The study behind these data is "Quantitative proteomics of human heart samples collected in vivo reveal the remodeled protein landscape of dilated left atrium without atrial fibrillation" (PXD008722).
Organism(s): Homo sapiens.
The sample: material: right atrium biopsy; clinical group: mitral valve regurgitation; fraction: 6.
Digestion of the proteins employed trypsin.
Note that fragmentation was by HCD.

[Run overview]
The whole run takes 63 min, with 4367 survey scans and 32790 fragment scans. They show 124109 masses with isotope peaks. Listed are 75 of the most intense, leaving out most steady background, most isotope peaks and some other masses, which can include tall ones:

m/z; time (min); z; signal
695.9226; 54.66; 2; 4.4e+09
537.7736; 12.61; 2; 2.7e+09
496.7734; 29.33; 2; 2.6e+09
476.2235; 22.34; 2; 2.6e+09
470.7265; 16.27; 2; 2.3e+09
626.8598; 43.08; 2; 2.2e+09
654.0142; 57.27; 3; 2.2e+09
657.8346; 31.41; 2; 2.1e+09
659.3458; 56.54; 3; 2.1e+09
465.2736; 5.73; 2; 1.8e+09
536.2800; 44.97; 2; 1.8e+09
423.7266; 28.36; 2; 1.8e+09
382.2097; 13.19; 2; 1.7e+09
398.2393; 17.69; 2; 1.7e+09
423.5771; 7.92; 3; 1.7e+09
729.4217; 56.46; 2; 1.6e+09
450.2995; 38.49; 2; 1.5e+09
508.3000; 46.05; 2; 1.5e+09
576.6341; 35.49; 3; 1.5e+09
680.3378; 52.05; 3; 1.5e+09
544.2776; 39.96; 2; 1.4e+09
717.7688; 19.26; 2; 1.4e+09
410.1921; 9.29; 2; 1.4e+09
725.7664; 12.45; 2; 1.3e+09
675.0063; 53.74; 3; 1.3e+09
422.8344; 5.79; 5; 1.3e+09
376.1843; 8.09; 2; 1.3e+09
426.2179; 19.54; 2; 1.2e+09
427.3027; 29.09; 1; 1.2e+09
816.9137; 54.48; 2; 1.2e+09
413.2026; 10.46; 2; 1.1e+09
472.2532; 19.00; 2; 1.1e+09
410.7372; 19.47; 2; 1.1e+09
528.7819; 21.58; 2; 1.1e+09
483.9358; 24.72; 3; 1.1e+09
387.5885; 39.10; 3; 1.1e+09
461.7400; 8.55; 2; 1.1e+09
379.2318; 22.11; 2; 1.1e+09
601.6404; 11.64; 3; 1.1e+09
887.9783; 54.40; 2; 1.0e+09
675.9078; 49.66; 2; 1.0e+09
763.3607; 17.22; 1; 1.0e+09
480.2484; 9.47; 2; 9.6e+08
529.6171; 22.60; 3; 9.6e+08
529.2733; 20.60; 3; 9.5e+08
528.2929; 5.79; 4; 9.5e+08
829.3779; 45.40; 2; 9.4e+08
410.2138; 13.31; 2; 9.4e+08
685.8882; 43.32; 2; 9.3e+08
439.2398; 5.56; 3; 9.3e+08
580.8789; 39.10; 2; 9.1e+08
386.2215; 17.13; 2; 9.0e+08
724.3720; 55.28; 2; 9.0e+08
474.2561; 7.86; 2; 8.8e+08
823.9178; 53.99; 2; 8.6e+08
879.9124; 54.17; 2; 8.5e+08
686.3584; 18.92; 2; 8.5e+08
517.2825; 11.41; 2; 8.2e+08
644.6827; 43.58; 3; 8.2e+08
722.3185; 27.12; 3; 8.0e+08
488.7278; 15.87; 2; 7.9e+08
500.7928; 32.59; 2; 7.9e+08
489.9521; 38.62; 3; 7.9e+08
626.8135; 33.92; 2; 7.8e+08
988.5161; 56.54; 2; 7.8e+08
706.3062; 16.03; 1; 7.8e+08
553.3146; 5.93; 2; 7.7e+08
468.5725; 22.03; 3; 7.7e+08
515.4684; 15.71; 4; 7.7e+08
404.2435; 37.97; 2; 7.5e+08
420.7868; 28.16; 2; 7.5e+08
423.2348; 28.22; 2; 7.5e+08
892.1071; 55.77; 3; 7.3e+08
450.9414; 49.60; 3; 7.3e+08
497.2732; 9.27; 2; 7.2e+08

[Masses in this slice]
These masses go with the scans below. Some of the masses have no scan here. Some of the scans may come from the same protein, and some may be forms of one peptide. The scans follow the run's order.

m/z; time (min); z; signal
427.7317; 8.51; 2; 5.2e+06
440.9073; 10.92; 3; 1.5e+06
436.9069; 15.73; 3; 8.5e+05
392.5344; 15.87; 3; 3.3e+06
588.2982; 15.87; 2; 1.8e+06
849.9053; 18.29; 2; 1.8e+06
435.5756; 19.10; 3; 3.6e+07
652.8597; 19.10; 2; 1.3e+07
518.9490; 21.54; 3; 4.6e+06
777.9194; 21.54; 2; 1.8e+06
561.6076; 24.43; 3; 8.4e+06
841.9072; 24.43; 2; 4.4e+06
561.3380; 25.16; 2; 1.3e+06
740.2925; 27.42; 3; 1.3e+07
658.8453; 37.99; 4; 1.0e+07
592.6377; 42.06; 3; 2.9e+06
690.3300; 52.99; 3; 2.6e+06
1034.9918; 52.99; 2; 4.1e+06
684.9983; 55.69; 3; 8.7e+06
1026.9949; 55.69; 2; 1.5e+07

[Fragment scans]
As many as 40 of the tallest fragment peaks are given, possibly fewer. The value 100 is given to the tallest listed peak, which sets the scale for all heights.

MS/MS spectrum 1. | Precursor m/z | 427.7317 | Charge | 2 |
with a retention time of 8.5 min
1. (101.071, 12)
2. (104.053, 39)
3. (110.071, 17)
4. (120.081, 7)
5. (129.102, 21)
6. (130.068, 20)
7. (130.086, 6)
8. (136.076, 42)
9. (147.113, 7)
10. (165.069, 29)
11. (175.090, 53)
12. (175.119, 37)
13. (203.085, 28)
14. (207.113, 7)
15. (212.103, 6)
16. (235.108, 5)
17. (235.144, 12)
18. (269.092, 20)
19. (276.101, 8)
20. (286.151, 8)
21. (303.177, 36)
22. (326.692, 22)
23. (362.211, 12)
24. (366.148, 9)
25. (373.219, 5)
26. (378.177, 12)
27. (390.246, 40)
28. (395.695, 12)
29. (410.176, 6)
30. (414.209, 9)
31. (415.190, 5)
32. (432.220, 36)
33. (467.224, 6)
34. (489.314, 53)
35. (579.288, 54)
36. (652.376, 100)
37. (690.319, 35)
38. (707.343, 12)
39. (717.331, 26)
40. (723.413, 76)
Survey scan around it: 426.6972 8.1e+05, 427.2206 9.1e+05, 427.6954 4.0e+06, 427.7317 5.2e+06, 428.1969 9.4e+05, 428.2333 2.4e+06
What each peak is: {"175.119": "y1", "390.246": "y3", "489.314": "y4", "652.376": "y5", "326.692": "y5^2", "723.413": "y6", "362.211": "y6^2", "203.085": "b2", "366.148": "b3", "373.219": "y3-17", "175.090": "a2", "207.113": "int. AY-28", "235.108": "int. AY", "104.053": "imm(M)", "136.076": "imm(Y)"}
First choice: MAYVSKR
P(correct): 99%

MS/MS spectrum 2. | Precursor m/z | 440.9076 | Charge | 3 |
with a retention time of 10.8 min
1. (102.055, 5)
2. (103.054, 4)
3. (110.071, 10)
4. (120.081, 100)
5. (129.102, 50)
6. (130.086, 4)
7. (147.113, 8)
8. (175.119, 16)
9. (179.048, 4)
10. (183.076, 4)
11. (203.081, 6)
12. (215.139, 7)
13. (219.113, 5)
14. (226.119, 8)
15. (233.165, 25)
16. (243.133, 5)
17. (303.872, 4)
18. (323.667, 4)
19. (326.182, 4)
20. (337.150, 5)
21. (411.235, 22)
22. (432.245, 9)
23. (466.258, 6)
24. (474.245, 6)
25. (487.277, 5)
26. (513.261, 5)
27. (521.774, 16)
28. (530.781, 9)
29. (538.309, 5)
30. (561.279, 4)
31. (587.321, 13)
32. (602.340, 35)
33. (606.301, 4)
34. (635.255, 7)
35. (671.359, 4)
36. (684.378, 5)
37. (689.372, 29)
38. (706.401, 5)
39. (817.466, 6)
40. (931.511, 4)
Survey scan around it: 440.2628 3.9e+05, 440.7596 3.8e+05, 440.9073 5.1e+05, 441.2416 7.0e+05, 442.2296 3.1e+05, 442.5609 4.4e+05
What each peak is: {"147.113": "y1", "602.340": "y4", "689.372": "y5", "817.466": "y6", "931.511": "y7", "466.258": "y7^2", "530.781": "y8^2", "587.321": "y9^2", "129.102": "y1-18", "130.086": "y1-17", "487.277": "y3-18", "671.359": "y5-18", "521.774": "y8-18^2", "233.165": "a2", "215.139": "int. LE-28", "243.133": "int. LE", "102.055": "imm(E)", "120.081": "imm(F)"}
First choice: FLENKSPW[+15.9949]RK
P(correct): 70%
Lower-ranked matches: FLENKSP[+15.9949]WRK (confidence 5%)

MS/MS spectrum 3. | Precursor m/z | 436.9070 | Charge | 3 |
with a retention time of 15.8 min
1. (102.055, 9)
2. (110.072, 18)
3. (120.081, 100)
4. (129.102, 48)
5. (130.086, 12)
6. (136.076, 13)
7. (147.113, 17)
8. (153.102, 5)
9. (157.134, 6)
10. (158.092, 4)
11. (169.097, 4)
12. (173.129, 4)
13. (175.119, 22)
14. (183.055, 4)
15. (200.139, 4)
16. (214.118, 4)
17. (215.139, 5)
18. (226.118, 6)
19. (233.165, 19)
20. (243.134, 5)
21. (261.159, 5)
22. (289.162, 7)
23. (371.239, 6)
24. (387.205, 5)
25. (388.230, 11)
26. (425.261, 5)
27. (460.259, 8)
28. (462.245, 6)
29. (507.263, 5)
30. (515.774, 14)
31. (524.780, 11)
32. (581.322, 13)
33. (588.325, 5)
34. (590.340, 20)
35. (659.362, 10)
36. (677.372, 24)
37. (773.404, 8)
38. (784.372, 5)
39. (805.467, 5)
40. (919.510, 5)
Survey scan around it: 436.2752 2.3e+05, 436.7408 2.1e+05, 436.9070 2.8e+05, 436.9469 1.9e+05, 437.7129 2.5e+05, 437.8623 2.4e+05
What each peak is: {"147.113": "y1", "590.340": "y4", "677.372": "y5", "805.467": "y6", "919.510": "y7", "460.259": "y7^2", "524.780": "y8^2", "581.322": "y9^2", "261.159": "b2", "129.102": "y1-18", "130.086": "y1-17", "659.362": "y5-18", "515.774": "y8-18^2", "233.165": "a2", "215.139": "int. LE-28", "243.134": "int. LE", "102.055": "imm(E)", "120.081": "imm(F)"}
First choice: FLENKSPW[+3.9949]RK
P(correct): 85%

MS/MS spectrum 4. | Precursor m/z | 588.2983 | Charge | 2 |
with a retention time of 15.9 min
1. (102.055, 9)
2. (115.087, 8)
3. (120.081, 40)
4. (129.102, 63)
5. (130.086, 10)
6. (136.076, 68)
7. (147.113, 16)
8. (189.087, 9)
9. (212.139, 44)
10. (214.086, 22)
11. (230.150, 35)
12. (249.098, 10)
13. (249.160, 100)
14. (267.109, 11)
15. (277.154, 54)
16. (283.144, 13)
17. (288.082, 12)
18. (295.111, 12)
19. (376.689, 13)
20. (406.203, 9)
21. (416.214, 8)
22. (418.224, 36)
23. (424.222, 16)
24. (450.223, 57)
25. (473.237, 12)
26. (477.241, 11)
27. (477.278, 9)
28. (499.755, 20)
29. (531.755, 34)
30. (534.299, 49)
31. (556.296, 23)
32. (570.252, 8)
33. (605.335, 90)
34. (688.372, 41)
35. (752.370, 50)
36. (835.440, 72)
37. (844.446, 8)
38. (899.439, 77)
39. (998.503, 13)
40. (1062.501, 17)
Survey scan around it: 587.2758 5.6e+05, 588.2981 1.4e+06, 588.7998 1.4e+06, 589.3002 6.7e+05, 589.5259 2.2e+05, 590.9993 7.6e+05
What each peak is: {"147.113": "y1", "477.278": "y4", "534.299": "y5", "605.335": "y6", "752.370": "y7", "376.689": "y7^2", "899.439": "y8", "450.223": "y8^2", "1062.501": "y9", "531.755": "y9^2", "277.154": "b2", "424.222": "b3", "129.102": "y1-18", "130.086": "y1-17", "688.372": "y7-64", "835.440": "y8-64", "418.224": "y8-64^2", "998.503": "y9-64", "499.755": "y9-64^2", "249.160": "a2", "556.296": "parent-64^2", "295.111": "int. FM[+15.9949]", "120.081": "imm(F)", "136.076": "imm(Y)"}
First choice: IYFM[+15.9949]AGSSRK
P(correct): 99%

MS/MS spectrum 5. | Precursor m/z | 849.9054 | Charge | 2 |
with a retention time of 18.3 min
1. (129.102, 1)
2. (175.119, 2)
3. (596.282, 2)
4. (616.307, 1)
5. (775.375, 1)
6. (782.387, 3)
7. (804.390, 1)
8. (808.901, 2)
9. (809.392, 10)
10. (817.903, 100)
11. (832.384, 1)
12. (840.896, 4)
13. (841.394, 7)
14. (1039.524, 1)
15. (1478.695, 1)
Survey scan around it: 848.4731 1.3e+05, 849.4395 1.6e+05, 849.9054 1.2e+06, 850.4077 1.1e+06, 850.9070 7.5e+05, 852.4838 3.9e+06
What each peak is: {"175.119": "y1", "596.282": "b4", "1039.524": "y11-64", "1478.695": "y14-64", "817.903": "parent-64^2", "840.896": "parent-18^2", "841.394": "parent-17^2"}
First choice: RFYEQM[+15.9949]NGPVAGASR
P(correct): 60%

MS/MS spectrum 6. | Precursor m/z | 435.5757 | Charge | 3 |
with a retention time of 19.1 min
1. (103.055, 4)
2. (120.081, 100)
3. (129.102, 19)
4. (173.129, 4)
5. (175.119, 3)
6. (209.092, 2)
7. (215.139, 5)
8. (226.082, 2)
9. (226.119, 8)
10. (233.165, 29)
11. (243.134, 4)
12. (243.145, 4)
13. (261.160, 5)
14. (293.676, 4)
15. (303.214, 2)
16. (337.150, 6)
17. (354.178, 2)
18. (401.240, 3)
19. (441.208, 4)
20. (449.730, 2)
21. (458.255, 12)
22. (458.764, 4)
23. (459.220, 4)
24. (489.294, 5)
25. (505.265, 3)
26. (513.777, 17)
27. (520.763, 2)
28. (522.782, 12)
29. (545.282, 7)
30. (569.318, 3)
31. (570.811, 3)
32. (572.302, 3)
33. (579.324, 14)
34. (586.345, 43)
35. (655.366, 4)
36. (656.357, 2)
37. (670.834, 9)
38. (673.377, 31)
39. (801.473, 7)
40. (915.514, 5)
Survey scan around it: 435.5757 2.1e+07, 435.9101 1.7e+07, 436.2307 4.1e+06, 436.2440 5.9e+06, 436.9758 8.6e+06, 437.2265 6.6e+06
Relative to scan 3, this peptide measures about 3.99 Da lighter. Shared peaks include scan 3's b2. Shifted by that mass, divided by the ion's charge: scan 3's y4 to 586.345, y5 to 673.377, y6 to 801.473, y7 to 915.514, y8^2 to 522.782.
What each peak is: {"303.214": "y2", "489.294": "y3", "586.345": "y4", "293.676": "y4^2", "673.377": "y5", "801.473": "y6", "401.240": "y6^2", "915.514": "y7", "522.782": "y8^2", "579.324": "y9^2", "261.160": "b2", "129.102": "y1-18", "569.318": "y4-17", "655.366": "y5-18", "656.357": "y5-17", "513.777": "y8-18^2", "233.165": "a2", "215.139": "int. LE-28", "243.134": "int. LE", "243.145": "int. NK", "459.220": "int. ENKS", "120.081": "imm(F)"}
First choice: FLENKSPWRK
P(correct): 99%

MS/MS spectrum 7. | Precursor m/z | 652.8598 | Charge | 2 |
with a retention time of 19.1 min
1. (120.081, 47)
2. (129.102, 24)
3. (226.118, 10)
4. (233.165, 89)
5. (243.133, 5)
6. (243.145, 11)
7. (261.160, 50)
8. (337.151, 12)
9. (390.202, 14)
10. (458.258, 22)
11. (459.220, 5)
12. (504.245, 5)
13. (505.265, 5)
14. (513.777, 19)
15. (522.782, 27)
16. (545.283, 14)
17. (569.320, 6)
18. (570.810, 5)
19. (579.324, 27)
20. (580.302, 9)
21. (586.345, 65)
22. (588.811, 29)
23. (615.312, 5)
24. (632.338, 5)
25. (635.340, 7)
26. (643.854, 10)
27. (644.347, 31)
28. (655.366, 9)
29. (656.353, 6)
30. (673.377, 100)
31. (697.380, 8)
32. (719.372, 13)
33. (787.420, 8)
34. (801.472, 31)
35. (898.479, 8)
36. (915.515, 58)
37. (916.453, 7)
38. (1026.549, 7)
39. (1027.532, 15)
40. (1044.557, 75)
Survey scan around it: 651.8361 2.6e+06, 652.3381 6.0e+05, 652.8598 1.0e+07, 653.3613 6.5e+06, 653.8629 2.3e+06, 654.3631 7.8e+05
The same neutral mass as scan 6, in a different charge state and at about the same time. Shared peaks include that scan's b2, y4, y5, y6, y7, y8^2 and y9^2.
What each peak is: {"586.345": "y4", "673.377": "y5", "801.472": "y6", "915.515": "y7", "458.258": "y7^2", "1044.557": "y8", "522.782": "y8^2", "579.324": "y9^2", "261.160": "b2", "390.202": "b3", "504.245": "b4", "632.338": "b5", "719.372": "b6", "129.102": "y1-18", "569.320": "y4-17", "655.366": "y5-18", "656.353": "y5-17", "1026.549": "y8-18", "1027.532": "y8-17", "513.777": "y8-18^2", "615.312": "b5-17", "233.165": "a2", "643.854": "parent-18^2", "644.347": "parent-17^2", "243.133": "int. LE", "243.145": "int. NK", "459.220": "int. ENKS", "120.081": "imm(F)"}
First choice: FLENKSPWRK
P(correct): 99%

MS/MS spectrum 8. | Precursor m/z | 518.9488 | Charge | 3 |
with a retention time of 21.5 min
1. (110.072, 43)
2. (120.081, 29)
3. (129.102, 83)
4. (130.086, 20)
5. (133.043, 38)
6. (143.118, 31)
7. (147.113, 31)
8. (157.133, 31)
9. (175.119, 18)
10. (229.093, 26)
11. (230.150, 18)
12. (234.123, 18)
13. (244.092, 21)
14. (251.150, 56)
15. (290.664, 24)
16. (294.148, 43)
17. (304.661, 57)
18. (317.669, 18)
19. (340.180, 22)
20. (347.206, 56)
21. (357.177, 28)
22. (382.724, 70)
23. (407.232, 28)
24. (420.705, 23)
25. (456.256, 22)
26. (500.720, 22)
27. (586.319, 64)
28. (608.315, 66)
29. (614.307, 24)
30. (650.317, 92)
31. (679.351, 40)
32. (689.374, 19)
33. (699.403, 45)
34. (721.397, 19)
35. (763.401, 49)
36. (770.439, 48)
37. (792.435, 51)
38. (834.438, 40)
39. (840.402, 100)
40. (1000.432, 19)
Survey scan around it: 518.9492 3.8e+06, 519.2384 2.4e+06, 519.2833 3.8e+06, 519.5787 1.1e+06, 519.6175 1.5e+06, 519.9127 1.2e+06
What each peak is: {"147.113": "y1", "294.148": "y2", "407.232": "y3", "650.317": "y5", "763.401": "y6", "834.438": "y7", "251.150": "b2", "608.315": "b5", "304.661": "b5^2", "721.397": "b6", "792.435": "b7", "129.102": "y1-18", "130.086": "y1-17", "230.150": "y2-64", "586.319": "y5-64", "699.403": "y6-64", "770.439": "y7-64", "357.177": "int. INE", "110.072": "imm(H)"}
First choice: LHKNDIAINELM[+15.9949]K
P(correct): 99%

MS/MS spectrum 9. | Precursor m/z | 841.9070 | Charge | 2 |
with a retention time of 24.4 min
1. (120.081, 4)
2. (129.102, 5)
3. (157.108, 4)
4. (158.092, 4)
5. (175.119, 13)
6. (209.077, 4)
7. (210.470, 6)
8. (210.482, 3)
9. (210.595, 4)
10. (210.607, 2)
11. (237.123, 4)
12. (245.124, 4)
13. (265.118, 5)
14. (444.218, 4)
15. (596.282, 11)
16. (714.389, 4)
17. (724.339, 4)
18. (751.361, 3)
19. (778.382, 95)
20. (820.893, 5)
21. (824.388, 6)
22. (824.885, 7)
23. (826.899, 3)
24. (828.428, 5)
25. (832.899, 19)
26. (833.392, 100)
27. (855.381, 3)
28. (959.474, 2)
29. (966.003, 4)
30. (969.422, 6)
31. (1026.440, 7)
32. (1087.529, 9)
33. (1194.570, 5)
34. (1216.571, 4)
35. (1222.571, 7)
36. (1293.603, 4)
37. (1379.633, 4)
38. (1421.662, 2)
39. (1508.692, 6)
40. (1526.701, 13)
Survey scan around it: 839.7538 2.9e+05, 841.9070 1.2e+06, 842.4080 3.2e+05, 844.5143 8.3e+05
What each peak is: {"175.119": "y1", "714.389": "y8", "828.428": "y9", "959.474": "y10", "1087.529": "y11", "1216.571": "y12", "1379.633": "y13", "1526.701": "y14", "596.282": "b4", "724.339": "b5", "855.381": "b6", "969.422": "b7", "1026.440": "b8", "1222.571": "b10", "1293.603": "b11", "1421.662": "b13", "1508.692": "b14", "157.108": "y1-18", "158.092": "y1-17", "245.124": "y2-17", "444.218": "y5-17", "1194.570": "a10", "832.899": "parent-18^2", "833.392": "parent-17^2", "120.081": "imm(F)"}
First choice: RFYEQMNGPVAGASR
P(correct): 99%

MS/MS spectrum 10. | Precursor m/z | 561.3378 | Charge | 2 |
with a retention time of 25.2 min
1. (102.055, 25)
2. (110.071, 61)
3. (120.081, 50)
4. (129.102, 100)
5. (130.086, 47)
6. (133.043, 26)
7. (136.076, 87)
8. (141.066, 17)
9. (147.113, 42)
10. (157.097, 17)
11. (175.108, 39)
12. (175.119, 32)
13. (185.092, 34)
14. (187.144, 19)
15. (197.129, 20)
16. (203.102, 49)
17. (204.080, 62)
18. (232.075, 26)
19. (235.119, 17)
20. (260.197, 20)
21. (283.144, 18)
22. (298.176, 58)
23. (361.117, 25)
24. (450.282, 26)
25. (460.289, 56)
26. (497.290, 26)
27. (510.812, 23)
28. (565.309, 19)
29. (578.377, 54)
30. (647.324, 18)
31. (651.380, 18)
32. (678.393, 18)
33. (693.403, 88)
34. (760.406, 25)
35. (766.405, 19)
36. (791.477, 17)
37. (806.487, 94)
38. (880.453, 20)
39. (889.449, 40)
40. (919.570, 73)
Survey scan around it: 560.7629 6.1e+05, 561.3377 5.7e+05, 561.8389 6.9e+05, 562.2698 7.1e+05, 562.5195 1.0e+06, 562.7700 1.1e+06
What each peak is: {"147.113": "y1", "450.282": "y3", "578.377": "y4", "693.403": "y5", "806.487": "y6", "919.570": "y7", "460.289": "y7^2", "510.812": "y8^2", "203.102": "b2", "129.102": "y1-18", "130.086": "y1-17", "185.092": "b2-18", "298.176": "b3-18", "175.108": "a2", "120.081": "imm(F)"}
First choice: TTLLDKFRK
P(correct): 99%
Likely co-fragmented peptide: C[+57.0215]AELEEELK, charge 2, m/z 560.76; its peaks: b2 232.075, y2 260.197, b3 361.117, y5 647.324, y6 760.406, y7 889.449

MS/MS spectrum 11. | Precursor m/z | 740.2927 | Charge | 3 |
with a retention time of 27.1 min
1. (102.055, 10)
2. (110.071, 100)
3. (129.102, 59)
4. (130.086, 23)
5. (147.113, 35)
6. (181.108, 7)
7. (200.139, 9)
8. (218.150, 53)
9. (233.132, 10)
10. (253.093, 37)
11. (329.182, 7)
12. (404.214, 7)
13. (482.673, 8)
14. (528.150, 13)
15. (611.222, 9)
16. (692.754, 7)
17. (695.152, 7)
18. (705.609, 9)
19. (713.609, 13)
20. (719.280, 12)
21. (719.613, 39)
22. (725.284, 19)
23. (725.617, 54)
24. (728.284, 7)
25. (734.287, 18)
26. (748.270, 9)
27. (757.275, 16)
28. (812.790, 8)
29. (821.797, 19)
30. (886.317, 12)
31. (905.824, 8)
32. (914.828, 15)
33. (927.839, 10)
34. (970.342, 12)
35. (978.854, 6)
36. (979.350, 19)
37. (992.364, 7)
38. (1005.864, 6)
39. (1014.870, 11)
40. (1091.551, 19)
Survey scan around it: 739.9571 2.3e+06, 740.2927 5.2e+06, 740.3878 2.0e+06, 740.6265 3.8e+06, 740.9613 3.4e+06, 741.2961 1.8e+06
What each peak is: none made
First choice: no confident match

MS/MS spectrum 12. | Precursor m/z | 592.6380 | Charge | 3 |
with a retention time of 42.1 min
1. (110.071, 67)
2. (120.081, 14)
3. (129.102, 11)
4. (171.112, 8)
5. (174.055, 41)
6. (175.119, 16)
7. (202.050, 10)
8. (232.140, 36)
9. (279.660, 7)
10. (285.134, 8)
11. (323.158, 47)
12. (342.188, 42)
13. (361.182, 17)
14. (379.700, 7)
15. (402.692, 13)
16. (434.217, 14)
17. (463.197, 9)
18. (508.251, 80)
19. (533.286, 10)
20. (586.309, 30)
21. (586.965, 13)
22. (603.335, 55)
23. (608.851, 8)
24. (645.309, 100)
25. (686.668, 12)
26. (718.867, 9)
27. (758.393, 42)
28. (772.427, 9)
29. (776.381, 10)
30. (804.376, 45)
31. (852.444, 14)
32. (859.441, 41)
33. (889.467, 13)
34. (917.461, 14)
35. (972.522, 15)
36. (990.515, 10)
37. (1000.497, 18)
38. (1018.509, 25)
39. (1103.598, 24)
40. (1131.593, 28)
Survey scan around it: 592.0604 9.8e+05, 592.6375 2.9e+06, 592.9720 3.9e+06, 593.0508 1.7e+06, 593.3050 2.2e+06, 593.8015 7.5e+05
What each peak is: {"175.119": "y1", "804.376": "y6", "402.692": "y6^2", "917.461": "y7", "859.441": "b8", "972.522": "b9", "586.965": "parent-17^3"}
First choice: KMQAAEISLEEKDQR
P(correct): 25%

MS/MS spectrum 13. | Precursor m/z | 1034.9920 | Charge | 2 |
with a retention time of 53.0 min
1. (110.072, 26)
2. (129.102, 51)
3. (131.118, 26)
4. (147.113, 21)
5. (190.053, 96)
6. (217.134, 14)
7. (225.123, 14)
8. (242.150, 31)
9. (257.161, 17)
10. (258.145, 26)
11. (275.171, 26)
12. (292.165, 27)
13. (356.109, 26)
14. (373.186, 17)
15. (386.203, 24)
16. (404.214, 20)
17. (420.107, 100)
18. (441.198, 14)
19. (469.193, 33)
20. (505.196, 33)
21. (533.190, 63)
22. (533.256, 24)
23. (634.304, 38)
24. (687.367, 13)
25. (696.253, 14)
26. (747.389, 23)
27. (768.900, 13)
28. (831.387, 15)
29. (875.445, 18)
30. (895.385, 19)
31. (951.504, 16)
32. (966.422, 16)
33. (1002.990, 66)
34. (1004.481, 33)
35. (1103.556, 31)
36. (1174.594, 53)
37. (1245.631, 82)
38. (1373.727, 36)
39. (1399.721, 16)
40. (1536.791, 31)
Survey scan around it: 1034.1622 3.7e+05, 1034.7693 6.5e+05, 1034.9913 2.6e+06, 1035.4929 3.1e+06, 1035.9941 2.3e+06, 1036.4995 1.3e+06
What each peak is: {"147.113": "y1", "275.171": "y2", "404.214": "y3", "533.256": "y4", "634.304": "y5", "747.389": "y6", "875.445": "y7", "1004.481": "y8", "1103.556": "y9", "1174.594": "y10", "1245.631": "y11", "1373.727": "y12", "687.367": "y12^2", "1536.791": "y13", "768.900": "y13^2", "190.053": "b1", "420.107": "b3", "533.190": "b4", "696.253": "b5", "895.385": "b7", "966.422": "b8", "129.102": "y1-18", "257.161": "y2-18", "258.145": "y2-17", "386.203": "y3-18", "356.109": "b3-64", "469.193": "b4-64", "831.387": "b7-64", "505.196": "a4", "1002.990": "parent-64^2", "242.150": "int. QL", "292.165": "int. YK"}
First choice: [+42.0106]-M[+15.9949]DDIYKAAVEQLTEEQK
P(correct): 99%

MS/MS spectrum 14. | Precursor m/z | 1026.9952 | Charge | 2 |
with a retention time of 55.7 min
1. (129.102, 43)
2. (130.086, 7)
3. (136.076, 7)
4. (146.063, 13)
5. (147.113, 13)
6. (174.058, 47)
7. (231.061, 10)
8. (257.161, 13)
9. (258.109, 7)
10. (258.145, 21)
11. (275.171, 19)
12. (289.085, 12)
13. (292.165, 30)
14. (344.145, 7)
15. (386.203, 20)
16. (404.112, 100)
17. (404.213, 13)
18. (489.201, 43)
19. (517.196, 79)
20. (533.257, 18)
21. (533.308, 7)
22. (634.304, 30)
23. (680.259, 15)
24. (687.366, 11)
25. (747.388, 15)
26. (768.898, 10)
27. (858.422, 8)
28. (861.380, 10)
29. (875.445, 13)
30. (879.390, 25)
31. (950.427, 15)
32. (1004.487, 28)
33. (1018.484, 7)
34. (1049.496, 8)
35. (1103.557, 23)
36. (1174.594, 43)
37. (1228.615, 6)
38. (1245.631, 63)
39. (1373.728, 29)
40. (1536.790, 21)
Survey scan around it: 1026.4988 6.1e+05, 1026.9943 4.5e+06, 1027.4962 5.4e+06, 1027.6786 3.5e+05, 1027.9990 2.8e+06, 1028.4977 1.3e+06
Compared with scan 13, this peptide measures about 15.99 Da lighter. The peaks in common include that scan's y8, y9, y10, y11, y12, y12^2, y13 and y13^2. Moved by the same mass: scan 13's b1 to 174.058, b3 to 404.112, b4 to 517.196, b5 to 680.259, b7 to 879.390.
What each peak is: {"147.113": "y1", "275.171": "y2", "404.213": "y3", "533.257": "y4", "634.304": "y5", "747.388": "y6", "875.445": "y7", "1004.487": "y8", "1103.557": "y9", "1174.594": "y10", "1245.631": "y11", "1373.728": "y12", "687.366": "y12^2", "1536.790": "y13", "768.898": "y13^2", "174.058": "b1", "289.085": "b2", "404.112": "b3", "517.196": "b4", "680.259": "b5", "879.390": "b7", "950.427": "b8", "1049.496": "b9", "129.102": "y1-18", "130.086": "y1-17", "257.161": "y2-18", "258.145": "y2-17", "386.203": "y3-18", "858.422": "y7-17", "1228.615": "y11-17", "861.380": "b7-18", "146.063": "a1", "489.201": "a4", "1018.484": "parent-17^2", "231.061": "int. DD", "258.109": "int. EQ", "292.165": "int. YK", "344.145": "int. DDI", "136.076": "imm(Y)"}
First choice: [+42.0106]-MDDIYKAAVEQLTEEQK
P(correct): 99%

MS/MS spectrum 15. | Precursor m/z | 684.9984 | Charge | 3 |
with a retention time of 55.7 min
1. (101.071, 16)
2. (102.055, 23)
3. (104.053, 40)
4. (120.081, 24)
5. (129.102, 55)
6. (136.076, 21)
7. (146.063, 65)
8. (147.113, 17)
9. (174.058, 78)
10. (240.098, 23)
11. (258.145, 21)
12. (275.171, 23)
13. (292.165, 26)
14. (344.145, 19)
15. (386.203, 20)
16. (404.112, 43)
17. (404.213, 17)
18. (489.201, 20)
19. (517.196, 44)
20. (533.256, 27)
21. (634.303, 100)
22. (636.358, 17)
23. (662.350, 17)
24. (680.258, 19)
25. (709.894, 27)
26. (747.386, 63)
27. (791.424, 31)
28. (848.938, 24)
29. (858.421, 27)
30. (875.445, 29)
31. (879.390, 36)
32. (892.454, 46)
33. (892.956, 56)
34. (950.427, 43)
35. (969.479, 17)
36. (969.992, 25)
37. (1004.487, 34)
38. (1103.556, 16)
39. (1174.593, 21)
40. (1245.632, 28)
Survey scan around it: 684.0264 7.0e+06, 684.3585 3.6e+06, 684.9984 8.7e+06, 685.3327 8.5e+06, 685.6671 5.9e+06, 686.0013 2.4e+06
The same neutral mass as scan 14, at another charge and at about the same time. Shared peaks include scan 14's y4, y5, y6, y7, y8, y9, y10 and y11.
What each peak is: {"147.113": "y1", "275.171": "y2", "404.213": "y3", "533.256": "y4", "634.303": "y5", "747.386": "y6", "875.445": "y7", "1004.487": "y8", "1103.556": "y9", "1174.593": "y10", "1245.632": "y11", "174.058": "b1", "404.112": "b3", "517.196": "b4", "680.258": "b5", "879.390": "b7", "950.427": "b8", "129.102": "y1-18", "258.145": "y2-17", "386.203": "y3-18", "858.421": "y7-17", "146.063": "a1", "489.201": "a4", "292.165": "int. YK", "344.145": "int. DDI", "101.071": "imm(Q)", "102.055": "imm(E)", "104.053": "imm(M)", "136.076": "imm(Y)"}
First choice: [+42.0106]-MDDIYKAAVEQLTEEQK
P(correct): 99%

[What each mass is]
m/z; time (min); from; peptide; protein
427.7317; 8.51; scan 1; MAYVSKR; SNTA1
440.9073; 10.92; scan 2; FLENKSPW[+15.9949]RK (uncertain); NDUFB6, if the peptide is right
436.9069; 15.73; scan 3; FLENKSPW[+3.9949]RK; NDUFB6
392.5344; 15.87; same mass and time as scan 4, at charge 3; IYFM[+15.9949]AGSSRK; HSP90B1
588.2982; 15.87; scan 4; IYFM[+15.9949]AGSSRK; HSP90B1
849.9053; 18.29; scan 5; RFYEQM[+15.9949]NGPVAGASR (uncertain); EEF1D, if the peptide is right
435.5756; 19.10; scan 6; FLENKSPWRK; NDUFB6
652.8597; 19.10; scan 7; FLENKSPWRK; NDUFB6
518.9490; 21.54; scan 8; LHKNDIAINELM[+15.9949]K; PSMD7
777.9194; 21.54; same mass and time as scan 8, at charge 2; LHKNDIAINELM[+15.9949]K; PSMD7
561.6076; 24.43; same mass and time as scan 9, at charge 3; RFYEQMNGPVAGASR; EEF1D
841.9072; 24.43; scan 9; RFYEQMNGPVAGASR; EEF1D
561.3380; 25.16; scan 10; TTLLDKFRK; MTIF2
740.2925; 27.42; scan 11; no label; -
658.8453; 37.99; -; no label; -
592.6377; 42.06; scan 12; KMQAAEISLEEKDQR (only a guess); MYZAP, if the peptide is right
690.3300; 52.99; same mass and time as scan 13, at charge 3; [+42.0106]-M[+15.9949]DDIYKAAVEQLTEEQK; TNNC1
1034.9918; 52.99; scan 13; [+42.0106]-M[+15.9949]DDIYKAAVEQLTEEQK; TNNC1
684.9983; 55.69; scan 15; [+42.0106]-MDDIYKAAVEQLTEEQK; TNNC1
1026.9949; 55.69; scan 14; [+42.0106]-MDDIYKAAVEQLTEEQK; TNNC1